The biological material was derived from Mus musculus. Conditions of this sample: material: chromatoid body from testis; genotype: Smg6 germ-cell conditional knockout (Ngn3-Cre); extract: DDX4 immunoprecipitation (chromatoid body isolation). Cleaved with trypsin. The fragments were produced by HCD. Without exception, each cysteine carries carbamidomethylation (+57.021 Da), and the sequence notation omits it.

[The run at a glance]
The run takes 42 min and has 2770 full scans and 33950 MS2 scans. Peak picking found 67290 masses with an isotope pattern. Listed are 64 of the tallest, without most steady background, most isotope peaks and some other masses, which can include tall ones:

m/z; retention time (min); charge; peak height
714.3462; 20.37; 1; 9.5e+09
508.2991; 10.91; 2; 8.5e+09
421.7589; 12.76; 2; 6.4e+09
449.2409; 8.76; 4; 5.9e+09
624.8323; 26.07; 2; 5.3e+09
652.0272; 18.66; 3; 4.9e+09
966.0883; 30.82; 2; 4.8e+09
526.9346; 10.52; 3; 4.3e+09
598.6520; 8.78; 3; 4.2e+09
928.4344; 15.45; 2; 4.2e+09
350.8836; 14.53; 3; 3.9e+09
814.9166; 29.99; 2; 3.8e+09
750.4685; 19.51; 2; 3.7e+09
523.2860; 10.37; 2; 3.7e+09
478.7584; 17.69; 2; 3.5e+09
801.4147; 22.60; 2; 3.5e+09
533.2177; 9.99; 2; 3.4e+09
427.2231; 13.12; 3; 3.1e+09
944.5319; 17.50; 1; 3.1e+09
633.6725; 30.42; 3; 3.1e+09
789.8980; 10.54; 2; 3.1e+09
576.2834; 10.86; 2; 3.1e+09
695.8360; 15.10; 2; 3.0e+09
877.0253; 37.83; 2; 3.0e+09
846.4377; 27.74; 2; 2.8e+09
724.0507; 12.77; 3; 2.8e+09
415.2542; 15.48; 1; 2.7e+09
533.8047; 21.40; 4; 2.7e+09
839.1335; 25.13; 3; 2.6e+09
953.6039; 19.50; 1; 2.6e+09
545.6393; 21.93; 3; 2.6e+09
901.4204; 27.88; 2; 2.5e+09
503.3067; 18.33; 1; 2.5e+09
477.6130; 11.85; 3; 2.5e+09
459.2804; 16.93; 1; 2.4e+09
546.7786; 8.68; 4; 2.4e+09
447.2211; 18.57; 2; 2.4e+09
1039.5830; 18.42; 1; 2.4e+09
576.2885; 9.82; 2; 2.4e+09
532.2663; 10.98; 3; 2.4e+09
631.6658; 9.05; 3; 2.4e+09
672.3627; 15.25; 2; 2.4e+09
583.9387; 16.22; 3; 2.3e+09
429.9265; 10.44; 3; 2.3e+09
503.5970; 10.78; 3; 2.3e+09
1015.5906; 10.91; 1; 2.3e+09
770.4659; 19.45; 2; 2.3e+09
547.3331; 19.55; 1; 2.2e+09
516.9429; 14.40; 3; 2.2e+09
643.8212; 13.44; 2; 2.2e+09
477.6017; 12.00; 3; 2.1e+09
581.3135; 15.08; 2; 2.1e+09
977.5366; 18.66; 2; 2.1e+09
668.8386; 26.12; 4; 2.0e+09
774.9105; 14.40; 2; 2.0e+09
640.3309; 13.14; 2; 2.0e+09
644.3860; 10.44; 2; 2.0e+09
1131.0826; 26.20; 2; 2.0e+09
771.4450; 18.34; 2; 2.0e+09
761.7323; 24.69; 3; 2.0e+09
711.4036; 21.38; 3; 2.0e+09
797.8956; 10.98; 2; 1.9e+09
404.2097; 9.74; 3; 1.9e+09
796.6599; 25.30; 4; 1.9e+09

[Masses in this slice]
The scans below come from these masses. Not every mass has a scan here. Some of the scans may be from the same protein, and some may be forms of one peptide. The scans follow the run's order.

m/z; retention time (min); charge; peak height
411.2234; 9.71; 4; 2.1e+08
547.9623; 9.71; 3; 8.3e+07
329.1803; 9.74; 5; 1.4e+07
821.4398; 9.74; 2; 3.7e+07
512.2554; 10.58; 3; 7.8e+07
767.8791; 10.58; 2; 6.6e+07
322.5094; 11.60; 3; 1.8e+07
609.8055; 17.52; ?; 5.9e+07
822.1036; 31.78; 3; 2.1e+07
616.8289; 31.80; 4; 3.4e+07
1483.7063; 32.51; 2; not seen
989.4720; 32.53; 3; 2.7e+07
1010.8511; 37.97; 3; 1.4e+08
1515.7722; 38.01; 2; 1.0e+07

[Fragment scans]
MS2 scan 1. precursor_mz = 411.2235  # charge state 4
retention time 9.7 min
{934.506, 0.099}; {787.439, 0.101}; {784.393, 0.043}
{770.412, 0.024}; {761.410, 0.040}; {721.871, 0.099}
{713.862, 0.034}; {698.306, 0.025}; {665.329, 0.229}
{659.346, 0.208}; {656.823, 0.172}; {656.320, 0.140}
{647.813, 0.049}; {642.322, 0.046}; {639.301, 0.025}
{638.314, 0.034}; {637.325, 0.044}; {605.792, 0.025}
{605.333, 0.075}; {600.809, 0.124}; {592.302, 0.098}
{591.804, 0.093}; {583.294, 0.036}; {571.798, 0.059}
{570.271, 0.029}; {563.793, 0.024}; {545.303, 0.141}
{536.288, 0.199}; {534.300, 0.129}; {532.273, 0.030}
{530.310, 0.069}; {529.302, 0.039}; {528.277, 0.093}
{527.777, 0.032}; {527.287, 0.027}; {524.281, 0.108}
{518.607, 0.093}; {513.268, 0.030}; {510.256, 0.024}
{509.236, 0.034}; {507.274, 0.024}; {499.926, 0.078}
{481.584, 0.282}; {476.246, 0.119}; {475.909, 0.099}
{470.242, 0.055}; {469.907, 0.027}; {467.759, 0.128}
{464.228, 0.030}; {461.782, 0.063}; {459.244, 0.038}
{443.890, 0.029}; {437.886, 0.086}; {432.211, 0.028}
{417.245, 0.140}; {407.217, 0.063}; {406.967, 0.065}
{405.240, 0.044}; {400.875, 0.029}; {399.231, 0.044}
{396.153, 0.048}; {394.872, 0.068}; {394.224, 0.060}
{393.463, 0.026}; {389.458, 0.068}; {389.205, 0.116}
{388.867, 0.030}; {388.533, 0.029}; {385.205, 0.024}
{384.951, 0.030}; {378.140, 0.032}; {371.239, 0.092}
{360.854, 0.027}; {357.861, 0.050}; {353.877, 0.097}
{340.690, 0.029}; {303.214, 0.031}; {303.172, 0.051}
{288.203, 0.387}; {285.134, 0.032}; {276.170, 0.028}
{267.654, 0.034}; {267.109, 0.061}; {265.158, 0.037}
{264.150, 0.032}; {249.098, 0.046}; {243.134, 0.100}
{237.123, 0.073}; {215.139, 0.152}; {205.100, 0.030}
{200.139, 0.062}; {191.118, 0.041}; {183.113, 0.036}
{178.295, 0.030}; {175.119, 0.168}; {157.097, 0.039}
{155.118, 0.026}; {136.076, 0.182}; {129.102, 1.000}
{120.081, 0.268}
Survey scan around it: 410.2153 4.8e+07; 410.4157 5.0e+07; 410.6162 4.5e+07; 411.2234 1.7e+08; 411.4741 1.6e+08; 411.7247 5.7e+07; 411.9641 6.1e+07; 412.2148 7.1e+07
Interpretation: AKLEEHFKNQELR
Match confidence: confident
Lower-ranked matches: none
From: Importin-5 (Ipo5, Q8BKC5)
Matched peaks:
288.203 → y2
481.584 → y11+++
120.081 → F immonium
665.329 → y10++
659.346 → y5
536.288 → y8++
656.823 → y10-NH3++
175.119 → y1
215.139 → internal LE-CO
545.303 → y4
417.245 → y3
656.320 → y10-H2O++
467.759 → y7++
600.809 → y9++
524.281 → y12+++
787.439 → y6
243.134 → internal LE
721.871 → y11++
934.506 → y7
592.302 → y9-NH3++
591.804 → y9-H2O++
528.277 → y4-NH3
406.967 → parent-NH3++++
407.217 → parent-NH3++++ isotope
200.139 → b2
267.109 → internal EH
394.224 → y6++
357.861 → y8+++
396.153 → internal EEH
249.098 → internal EH-H2O
642.322 → y5-NH3
399.231 → y3-H2O
459.244 → y7-NH3++
183.113 → b2-NH3
509.236 → internal LEEH
527.777 → y8-NH3++
285.134 → internal HF
378.140 → internal EEH-H2O
264.150 → y4-H2O++
443.890 → y10+++
400.875 → y9+++
276.170 → internal FK
393.463 → y12++++
770.412 → y6-NH3

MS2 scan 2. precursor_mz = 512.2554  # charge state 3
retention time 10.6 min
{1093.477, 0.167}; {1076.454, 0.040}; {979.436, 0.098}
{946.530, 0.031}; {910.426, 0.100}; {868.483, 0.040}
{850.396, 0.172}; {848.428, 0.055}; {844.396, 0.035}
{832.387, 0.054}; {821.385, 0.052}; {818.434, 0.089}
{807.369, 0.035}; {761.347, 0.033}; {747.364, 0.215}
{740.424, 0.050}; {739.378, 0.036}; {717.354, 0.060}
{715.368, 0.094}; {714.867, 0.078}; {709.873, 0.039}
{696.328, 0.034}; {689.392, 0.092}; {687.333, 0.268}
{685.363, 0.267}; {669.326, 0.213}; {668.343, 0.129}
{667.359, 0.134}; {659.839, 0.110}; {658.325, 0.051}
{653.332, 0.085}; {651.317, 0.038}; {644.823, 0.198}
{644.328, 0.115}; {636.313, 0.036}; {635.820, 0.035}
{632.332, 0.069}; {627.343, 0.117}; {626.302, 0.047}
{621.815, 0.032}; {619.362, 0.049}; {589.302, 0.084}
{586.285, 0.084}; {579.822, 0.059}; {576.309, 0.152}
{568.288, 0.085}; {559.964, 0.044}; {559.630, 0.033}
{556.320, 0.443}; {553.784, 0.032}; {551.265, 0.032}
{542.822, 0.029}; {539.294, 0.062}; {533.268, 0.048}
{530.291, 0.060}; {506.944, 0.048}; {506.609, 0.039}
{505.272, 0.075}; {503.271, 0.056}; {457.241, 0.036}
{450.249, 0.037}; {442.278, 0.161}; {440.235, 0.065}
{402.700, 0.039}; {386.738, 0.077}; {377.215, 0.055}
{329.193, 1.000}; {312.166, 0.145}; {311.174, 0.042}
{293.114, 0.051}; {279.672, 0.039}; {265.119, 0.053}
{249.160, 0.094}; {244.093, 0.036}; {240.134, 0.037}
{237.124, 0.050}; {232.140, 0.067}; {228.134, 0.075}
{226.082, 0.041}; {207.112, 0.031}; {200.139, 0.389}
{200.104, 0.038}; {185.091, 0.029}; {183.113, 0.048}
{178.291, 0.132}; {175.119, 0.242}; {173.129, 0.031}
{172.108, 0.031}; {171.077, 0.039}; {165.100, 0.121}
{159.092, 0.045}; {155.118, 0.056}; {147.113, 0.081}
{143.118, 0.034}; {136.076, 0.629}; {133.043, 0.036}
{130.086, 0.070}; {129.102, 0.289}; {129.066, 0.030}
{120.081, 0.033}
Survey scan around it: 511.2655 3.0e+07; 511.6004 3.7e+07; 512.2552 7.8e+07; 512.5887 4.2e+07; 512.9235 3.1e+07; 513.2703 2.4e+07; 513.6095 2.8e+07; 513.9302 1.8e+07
Interpretation: KQAEETYENIPGR
Match confidence: confident
Lower-ranked matches: none
From: Importin-5 (Ipo5, Q8BKC5)
Matched peaks:
329.193 → y3
136.076 → Y immonium
556.320 → y5
687.333 → b6
685.363 → y6
175.119 → y1
669.326 → b6-H2O
850.396 → b7
1093.477 → b9
442.278 → y4
312.166 → y3-NH3
667.359 → y6-H2O
668.343 → y6-NH3
165.100 → y3++
979.436 → b8
586.285 → b5
232.140 → y2
539.294 → y5-NH3
848.428 → y7
832.387 → b7-H2O
265.119 → internal TY
293.114 → internal YE
237.124 → internal TY-CO
311.174 → b3-NH3
226.082 → internal EN-H2O
1076.454 → b9-NH3
200.104 → internal QA
240.134 → b2-NH3
457.241 → b4
244.093 → internal EN
120.081 → b2-H2O++
172.108 → internal QA-CO
Likely also present: NIQACKELAQTTR/3 at m/z 511.60, with b2 228.134, y3 377.215, y4 505.272, y5 576.309, y6 689.392, y7 818.434, b7 844.396, y8 946.530

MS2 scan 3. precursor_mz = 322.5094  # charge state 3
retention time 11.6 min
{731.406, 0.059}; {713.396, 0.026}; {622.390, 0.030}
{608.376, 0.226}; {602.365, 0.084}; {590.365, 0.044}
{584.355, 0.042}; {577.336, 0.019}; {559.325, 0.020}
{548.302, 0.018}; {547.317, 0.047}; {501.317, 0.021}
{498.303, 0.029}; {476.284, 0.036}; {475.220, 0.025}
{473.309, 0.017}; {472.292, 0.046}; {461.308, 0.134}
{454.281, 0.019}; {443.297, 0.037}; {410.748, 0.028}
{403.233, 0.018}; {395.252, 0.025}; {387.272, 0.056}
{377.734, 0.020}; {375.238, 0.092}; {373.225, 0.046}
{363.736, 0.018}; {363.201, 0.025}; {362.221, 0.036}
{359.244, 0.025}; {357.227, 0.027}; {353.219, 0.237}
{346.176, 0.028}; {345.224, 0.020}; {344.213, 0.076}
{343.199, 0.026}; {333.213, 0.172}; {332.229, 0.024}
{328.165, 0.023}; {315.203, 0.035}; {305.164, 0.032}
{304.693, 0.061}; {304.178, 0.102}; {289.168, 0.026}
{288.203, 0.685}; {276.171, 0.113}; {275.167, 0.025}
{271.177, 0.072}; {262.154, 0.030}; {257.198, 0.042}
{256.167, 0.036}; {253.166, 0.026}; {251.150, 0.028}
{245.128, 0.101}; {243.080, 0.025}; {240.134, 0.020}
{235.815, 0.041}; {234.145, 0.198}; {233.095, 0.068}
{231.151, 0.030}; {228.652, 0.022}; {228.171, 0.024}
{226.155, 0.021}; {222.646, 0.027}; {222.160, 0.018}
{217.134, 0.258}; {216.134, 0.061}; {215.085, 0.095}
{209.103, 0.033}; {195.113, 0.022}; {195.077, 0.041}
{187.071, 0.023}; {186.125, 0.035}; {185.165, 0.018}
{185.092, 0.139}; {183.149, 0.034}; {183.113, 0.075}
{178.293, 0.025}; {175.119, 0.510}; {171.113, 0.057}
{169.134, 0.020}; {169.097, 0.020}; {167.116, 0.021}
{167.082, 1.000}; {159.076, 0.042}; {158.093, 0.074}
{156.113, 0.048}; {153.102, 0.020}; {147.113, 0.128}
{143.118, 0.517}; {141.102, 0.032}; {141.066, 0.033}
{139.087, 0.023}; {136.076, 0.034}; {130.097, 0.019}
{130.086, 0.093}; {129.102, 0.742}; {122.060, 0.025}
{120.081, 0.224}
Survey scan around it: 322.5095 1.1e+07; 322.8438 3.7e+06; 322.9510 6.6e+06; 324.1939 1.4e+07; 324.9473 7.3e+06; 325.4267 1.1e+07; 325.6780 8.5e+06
Interpretation: EMPFKVSK
Match confidence: confident
Lower-ranked matches: none
From: Serpin B6 (Serpinb6, Q60854)
Matched peaks:
129.102 → y1-H2O
353.219 → y6++
608.376 → y5
120.081 → F immonium
234.145 → y2
333.213 → y3
461.308 → y4
147.113 → y1
130.086 → y1-NH3
375.238 → internal FKV
344.213 → y6-H2O++
233.095 → a2
304.693 → y5++
216.134 → y2-H2O
472.292 → internal PFKV
373.225 → internal PFK
590.365 → y5-H2O
235.815 → y6+++
443.297 → y4-H2O
315.203 → y3-H2O
222.646 → y4-NH3++
243.080 → b2-H2O
559.325 → internal PFKVS

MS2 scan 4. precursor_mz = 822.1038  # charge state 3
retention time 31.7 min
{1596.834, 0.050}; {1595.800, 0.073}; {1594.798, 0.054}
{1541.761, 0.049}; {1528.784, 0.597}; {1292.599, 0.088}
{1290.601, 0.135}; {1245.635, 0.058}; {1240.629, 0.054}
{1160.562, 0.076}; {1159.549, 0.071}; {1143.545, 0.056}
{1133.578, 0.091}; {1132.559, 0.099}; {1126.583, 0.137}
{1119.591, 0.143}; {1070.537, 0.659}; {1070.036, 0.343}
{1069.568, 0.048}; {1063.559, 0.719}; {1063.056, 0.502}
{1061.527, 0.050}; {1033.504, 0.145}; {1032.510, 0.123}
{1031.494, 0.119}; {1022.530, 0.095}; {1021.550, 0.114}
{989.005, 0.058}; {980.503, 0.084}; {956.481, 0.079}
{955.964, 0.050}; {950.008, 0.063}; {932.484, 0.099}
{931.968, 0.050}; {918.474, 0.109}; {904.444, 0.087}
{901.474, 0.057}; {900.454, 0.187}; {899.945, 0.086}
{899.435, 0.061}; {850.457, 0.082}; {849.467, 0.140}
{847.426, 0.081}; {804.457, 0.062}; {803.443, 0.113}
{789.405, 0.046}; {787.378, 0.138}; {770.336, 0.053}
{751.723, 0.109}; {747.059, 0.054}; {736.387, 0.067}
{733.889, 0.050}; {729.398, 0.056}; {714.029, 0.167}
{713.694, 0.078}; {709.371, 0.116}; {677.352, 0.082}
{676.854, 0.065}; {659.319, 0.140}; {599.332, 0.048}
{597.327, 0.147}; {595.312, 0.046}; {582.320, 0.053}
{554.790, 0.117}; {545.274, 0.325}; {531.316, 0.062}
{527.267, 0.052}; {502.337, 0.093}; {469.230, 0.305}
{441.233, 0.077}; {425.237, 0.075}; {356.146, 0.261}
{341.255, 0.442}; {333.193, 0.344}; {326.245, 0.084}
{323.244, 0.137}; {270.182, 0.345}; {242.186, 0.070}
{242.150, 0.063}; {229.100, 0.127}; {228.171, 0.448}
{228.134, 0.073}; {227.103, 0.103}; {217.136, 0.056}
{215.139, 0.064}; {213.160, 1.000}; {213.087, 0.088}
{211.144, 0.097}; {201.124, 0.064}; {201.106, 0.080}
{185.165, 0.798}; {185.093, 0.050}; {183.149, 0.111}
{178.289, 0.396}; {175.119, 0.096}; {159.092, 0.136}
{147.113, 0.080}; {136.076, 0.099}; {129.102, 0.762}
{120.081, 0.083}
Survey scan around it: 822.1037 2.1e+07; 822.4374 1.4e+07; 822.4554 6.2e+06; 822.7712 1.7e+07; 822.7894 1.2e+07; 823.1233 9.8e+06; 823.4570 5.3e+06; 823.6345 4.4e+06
Interpretation: LVLPMIKEHIMQMLQNPDWK
Match confidence: confident
Lower-ranked matches: none
From: Importin-5 (Ipo5, Q8BKC5)
Matched peaks:
213.160 → b2
185.165 → a2
129.102 → y1-H2O
1070.537 → y17++ isotope
333.193 → y2
1070.036 → y17++
545.274 → y4
900.454 → y7
714.029 → y17+++ isotope
659.319 → y5
787.378 → y6
1126.583 → y18++
159.092 → W immonium
1290.601 → y10
1031.494 → y8
326.245 → b3
147.113 → y1
713.694 → y17+++
1160.562 → y9 isotope
1159.549 → y9
736.387 → internal PMIKEH
531.316 → b9++
899.435 → y14++
770.336 → y6-NH3
527.267 → y4-H2O
1061.527 → y17-NH3++
Likely also present: VKIPEELKPWLVDDWDLITR/3 at m/z 822.45, with y1 175.119, b2 228.171, b3 341.255, y4 502.337, y6 803.443, y7 918.474, y8 1033.504, y9 1132.559, y12 1528.784

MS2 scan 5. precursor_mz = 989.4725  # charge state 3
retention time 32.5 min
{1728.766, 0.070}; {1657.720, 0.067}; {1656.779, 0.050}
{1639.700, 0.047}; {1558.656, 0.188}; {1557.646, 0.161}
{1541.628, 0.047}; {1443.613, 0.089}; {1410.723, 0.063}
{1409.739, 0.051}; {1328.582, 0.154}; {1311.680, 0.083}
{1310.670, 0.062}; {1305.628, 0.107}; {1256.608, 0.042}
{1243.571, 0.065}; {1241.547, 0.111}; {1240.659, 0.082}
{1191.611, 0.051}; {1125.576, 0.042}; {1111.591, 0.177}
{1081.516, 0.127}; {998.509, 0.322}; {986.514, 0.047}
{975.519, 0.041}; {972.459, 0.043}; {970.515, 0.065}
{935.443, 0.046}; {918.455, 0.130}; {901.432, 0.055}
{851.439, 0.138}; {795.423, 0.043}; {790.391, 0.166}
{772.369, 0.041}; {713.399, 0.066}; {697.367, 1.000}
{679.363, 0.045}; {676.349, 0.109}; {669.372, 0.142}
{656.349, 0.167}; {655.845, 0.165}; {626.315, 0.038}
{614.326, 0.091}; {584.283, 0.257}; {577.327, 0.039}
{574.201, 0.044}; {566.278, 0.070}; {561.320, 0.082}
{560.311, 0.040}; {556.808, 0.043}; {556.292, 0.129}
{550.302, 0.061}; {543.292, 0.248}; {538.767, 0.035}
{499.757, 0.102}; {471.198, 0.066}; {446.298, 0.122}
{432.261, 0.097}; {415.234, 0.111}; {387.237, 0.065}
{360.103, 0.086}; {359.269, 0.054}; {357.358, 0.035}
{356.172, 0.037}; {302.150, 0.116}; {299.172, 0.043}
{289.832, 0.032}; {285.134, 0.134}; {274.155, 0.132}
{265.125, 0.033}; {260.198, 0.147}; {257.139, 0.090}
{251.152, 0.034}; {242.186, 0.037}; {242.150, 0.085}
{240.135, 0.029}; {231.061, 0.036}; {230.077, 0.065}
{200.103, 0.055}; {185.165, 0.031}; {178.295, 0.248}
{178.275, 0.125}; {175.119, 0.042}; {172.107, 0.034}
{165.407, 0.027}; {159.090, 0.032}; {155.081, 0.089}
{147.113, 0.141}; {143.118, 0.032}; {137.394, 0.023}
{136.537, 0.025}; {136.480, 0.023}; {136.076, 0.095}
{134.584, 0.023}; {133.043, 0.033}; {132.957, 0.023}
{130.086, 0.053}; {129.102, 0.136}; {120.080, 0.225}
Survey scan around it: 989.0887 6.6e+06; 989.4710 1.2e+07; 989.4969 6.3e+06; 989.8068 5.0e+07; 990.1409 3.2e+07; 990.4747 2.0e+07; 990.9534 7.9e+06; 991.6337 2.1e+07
Interpretation: HFADLLPGFLQAVNDSCYQNDDSVLK
Match confidence: confident
Lower-ranked matches: none
From: Importin-5 (Ipo5, Q8BKC5)
Matched peaks:
697.367 → b6
998.509 → b9
584.283 → b5
543.292 → internal PGFLQ
120.080 → F immonium
1558.656 → y13 isotope
1111.591 → b10
656.349 → b12++ isotope
790.391 → y7
655.845 → b12++
1557.646 → y13
1328.582 → y11
260.198 → y2
669.372 → a6
147.113 → y1
851.439 → b8
129.102 → y1-H2O
285.134 → b2
918.455 → y8
556.292 → b10++
1081.516 → y9
446.298 → y4
302.150 → internal PGF
1241.547 → y10
415.234 → internal LPGF
676.349 → y6
499.757 → b9++
136.076 → Y immonium
614.326 → internal PGFLQA
257.139 → a2
155.081 → internal PG
1443.613 → y12
242.150 → internal LQ
1311.680 → b12 isotope
561.320 → y5
566.278 → b5-H2O
471.198 → b4
970.515 → a9
230.077 → internal ND
1310.670 → b12
200.103 → internal QA
901.432 → y8-NH3
359.269 → y3
130.086 → y1-NH3
1409.739 → b13
1639.700 → y14-NH3
679.363 → b6-H2O
299.172 → internal QAV
242.186 → y2-H2O
356.172 → b3
231.061 → internal DD
172.107 → internal QA-CO
133.043 → C(cam) immonium

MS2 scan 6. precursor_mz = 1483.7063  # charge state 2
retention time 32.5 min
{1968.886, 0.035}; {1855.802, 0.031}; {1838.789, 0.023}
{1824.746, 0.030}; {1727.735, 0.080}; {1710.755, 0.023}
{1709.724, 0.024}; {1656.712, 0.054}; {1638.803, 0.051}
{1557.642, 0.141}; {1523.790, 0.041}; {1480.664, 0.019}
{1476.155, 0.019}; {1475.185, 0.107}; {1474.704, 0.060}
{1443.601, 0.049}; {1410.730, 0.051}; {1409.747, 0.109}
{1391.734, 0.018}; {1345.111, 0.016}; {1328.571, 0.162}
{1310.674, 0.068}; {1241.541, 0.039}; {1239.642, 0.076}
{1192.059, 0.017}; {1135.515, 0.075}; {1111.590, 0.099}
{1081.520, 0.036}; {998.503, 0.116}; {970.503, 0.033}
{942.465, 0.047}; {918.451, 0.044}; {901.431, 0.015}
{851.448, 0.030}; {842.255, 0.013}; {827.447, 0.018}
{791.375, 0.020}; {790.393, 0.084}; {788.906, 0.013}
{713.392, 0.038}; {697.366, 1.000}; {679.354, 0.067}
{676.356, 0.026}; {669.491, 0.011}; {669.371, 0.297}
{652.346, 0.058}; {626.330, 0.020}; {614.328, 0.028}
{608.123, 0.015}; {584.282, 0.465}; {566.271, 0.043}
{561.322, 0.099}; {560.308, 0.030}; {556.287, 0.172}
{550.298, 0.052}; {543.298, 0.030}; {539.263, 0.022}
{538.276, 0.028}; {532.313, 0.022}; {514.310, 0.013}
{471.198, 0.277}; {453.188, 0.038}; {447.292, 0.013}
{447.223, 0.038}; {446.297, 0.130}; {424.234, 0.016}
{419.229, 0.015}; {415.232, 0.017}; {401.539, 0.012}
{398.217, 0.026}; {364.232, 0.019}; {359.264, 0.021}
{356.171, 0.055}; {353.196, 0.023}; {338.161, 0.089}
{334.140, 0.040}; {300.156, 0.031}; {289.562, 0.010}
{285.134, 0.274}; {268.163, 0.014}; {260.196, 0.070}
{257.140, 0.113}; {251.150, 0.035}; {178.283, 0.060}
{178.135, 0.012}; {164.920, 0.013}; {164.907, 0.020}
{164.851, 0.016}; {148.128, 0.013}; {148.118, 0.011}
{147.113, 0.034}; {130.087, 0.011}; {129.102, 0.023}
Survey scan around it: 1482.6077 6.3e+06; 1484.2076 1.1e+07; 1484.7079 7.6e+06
The same neutral mass as scan 5, at another charge and at about the same time. Recurring here: that scan's y6, y7, y8, y9, y10, y11, y12 and y13.
Interpretation: HFADLLPGFLQAVNDSCYQNDDSVLK
Match confidence: confident
Lower-ranked matches: none
From: Importin-5 (Ipo5, Q8BKC5)
Matched peaks:
697.366 → b6
584.282 → b5
669.371 → a6
471.198 → b4
285.134 → b2
556.287 → a5
1328.571 → y11
1557.642 → y13
446.297 → y4
998.503 → b9
257.140 → a2
1409.747 → b13
1475.185 → parent-NH3++
561.322 → y5
1111.590 → b10
338.161 → b3-H2O
790.393 → y7
1727.735 → y15
1239.642 → b11
1135.515 → y20++
260.196 → y2
1310.674 → b12
679.354 → b6-H2O
1474.704 → parent-H2O++
356.171 → b3
1656.712 → y14
1638.803 → b15
1443.601 → y12
918.451 → y8
566.271 → b5-H2O
1523.790 → b14
334.140 → internal FAD
1241.541 → y10
453.188 → b4-H2O
447.223 → internal FADL
1081.520 → y9
1968.886 → y17
147.113 → y1
1855.802 → y16
300.156 → internal ADL
851.448 → b8
614.328 → internal PGFLQA
676.356 → y6
1709.724 → y15-H2O
129.102 → y1-H2O
1838.789 → y16-NH3
359.264 → y3
1391.734 → b13-H2O
415.232 → internal LPGF
1192.059 → y21++
1345.111 → b24-H2O++
901.431 → y8-NH3
268.163 → internal LPG
130.087 → y1-NH3

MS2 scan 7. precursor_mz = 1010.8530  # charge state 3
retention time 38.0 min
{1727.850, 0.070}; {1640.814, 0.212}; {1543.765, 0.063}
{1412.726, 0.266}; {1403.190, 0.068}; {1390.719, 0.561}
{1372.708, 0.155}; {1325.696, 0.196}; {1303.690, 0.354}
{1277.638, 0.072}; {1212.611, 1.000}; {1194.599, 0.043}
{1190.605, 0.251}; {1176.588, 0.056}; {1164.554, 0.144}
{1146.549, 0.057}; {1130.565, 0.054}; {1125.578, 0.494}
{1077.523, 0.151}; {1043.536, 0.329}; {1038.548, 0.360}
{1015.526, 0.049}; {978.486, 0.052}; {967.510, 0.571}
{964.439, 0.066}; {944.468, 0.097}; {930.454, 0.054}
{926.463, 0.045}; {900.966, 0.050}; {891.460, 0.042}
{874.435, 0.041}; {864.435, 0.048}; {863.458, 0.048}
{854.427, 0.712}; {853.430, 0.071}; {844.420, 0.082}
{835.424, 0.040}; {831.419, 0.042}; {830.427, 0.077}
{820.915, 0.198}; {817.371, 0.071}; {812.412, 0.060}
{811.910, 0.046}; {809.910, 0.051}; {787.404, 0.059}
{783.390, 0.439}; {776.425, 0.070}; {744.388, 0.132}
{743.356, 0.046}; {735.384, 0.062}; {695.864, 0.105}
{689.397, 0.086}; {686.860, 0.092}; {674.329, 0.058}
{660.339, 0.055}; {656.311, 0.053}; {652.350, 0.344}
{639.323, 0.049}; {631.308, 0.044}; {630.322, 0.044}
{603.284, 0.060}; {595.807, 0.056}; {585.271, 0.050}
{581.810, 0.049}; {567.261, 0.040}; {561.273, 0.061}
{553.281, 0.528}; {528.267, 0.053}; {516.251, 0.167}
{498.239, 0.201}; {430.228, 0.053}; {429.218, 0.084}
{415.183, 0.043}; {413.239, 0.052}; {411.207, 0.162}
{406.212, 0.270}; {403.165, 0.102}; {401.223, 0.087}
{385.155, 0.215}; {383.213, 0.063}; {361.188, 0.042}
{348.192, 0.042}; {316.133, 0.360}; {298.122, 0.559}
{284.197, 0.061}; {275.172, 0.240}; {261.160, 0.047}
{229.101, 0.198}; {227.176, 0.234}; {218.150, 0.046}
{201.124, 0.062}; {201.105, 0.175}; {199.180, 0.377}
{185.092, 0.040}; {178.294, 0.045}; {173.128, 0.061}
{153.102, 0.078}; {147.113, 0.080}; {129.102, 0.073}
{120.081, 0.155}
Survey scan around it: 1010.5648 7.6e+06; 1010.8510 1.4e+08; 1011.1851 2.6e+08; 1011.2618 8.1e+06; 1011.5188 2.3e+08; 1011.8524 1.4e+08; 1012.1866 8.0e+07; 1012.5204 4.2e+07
Interpretation: ILGEDSSKNVFLSPMSISSALAMVFMGAK
Match confidence: confident
Lower-ranked matches: none
From: Serpin B6 (Serpinb6, Q60854)
Matched peaks:
1212.611 → y12
854.427 → y8
967.510 → y9
1390.719 → b13
298.122 → internal SPM-H2O
553.281 → y5
1125.578 → y11
783.390 → y7
199.180 → a2
1038.548 → y10
316.133 → internal SPM
1303.690 → b12
652.350 → y6
1043.536 → b10
406.212 → y4
1412.726 → y14
1190.605 → b11
275.172 → y3
227.176 → b2
1640.814 → y16
229.101 → internal PM
820.915 → y16++
1325.696 → y13
201.105 → internal PM-CO
516.251 → internal PMSIS
120.081 → F immonium
1372.708 → b13-H2O
744.388 → b14++
695.864 → b13++
403.165 → internal SPMS
944.468 → b9
686.860 → b13-H2O++
429.218 → internal LSPM
844.420 → b16-H2O++
147.113 → y1
830.427 → b8
129.102 → y1-H2O
853.430 → b16++
1727.850 → y17
1543.765 → y15
735.384 → b14-H2O++
201.124 → y2-NH3
284.197 → b3
603.284 → internal PMSISS
812.412 → b8-H2O
595.807 → b11++
528.267 → b5
413.239 → b4
809.910 → b15++
900.966 → b17-H2O++
864.435 → y17++
261.160 → internal FL
811.910 → y16-H2O++
218.150 → y2
926.463 → b9-H2O
1194.599 → y12-H2O
415.183 → internal LGED
348.192 → internal FLS
361.188 → internal NVF
185.092 → internal SP

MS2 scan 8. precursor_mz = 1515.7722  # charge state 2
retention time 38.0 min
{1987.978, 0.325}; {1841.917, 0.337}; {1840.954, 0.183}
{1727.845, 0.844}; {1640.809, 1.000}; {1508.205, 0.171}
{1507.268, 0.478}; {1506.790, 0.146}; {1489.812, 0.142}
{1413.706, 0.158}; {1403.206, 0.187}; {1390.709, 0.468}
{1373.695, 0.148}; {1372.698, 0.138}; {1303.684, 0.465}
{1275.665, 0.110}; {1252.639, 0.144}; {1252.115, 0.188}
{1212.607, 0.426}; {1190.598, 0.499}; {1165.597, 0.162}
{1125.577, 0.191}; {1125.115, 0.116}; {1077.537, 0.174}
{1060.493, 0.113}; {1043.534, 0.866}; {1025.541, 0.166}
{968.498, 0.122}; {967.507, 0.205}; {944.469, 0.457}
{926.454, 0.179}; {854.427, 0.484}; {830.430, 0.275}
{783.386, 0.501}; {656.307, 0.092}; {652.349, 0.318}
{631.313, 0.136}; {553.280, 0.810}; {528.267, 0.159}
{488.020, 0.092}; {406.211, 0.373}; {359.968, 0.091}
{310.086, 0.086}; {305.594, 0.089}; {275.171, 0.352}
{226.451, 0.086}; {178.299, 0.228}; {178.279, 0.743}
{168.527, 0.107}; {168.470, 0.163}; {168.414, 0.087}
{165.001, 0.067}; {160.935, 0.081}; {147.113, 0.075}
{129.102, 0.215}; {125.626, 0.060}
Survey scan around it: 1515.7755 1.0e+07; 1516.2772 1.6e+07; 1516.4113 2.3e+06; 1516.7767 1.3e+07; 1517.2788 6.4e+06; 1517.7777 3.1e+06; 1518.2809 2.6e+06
Same neutral mass as scan 7, at another charge and at about the same time. The peaks in common include scan 7's y6, y7, y8, y9, y11, y12, y16 and y17.
Interpretation: ILGEDSSKNVFLSPMSISSALAMVFMGAK
Match confidence: confident
Lower-ranked matches: none
From: Serpin B6 (Serpinb6, Q60854)
Matched peaks:
1640.809 → y16
1043.534 → b10
1727.845 → y17
553.280 → y5
783.386 → y7
1190.598 → b11
854.427 → y8
1507.268 → parent-NH3++
1390.709 → b13
1303.684 → b12
944.469 → b9
1212.607 → y12
406.211 → y4
275.171 → y3
1987.978 → y19
652.349 → y6
830.430 → b8
129.102 → y1-H2O
967.507 → y9
1125.577 → y11
1840.954 → y18
926.454 → b9-H2O
528.267 → b5
1373.695 → b13-NH3
1372.698 → b13-H2O
147.113 → y1

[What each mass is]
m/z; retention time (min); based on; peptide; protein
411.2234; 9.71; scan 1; AKLEEHFKNQELR; Ipo5
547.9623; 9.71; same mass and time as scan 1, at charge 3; AKLEEHFKNQELR; Ipo5
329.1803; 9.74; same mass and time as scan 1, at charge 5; AKLEEHFKNQELR; Ipo5
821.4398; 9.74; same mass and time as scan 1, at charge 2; AKLEEHFKNQELR; Ipo5
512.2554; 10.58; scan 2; KQAEETYENIPGR; Ipo5
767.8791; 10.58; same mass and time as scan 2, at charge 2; KQAEETYENIPGR; Ipo5
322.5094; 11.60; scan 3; EMPFKVSK; Serpinb6
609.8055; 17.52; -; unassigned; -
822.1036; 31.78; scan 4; LVLPMIKEHIMQMLQNPDWK; Ipo5
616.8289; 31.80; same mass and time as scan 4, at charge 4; LVLPMIKEHIMQMLQNPDWK; Ipo5
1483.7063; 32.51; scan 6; HFADLLPGFLQAVNDSCYQNDDSVLK; Ipo5
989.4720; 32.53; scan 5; HFADLLPGFLQAVNDSCYQNDDSVLK; Ipo5
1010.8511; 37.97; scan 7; ILGEDSSKNVFLSPMSISSALAMVFMGAK; Serpinb6
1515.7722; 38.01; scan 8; ILGEDSSKNVFLSPMSISSALAMVFMGAK; Serpinb6

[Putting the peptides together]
- Scans 1, 2, 4, 5 and 6: 4 peptides of Importin-5 (Ipo5, Q8BKC5). These scans cover residues 27-39, 213-238, 354-373 and 799-811 of its 1097 residues.
- Scans 3, 7 and 8: 2 peptides of Serpin B6 (Serpinb6, Q60854). These scans cover residues 18-46 and 186-193 of its 378 residues.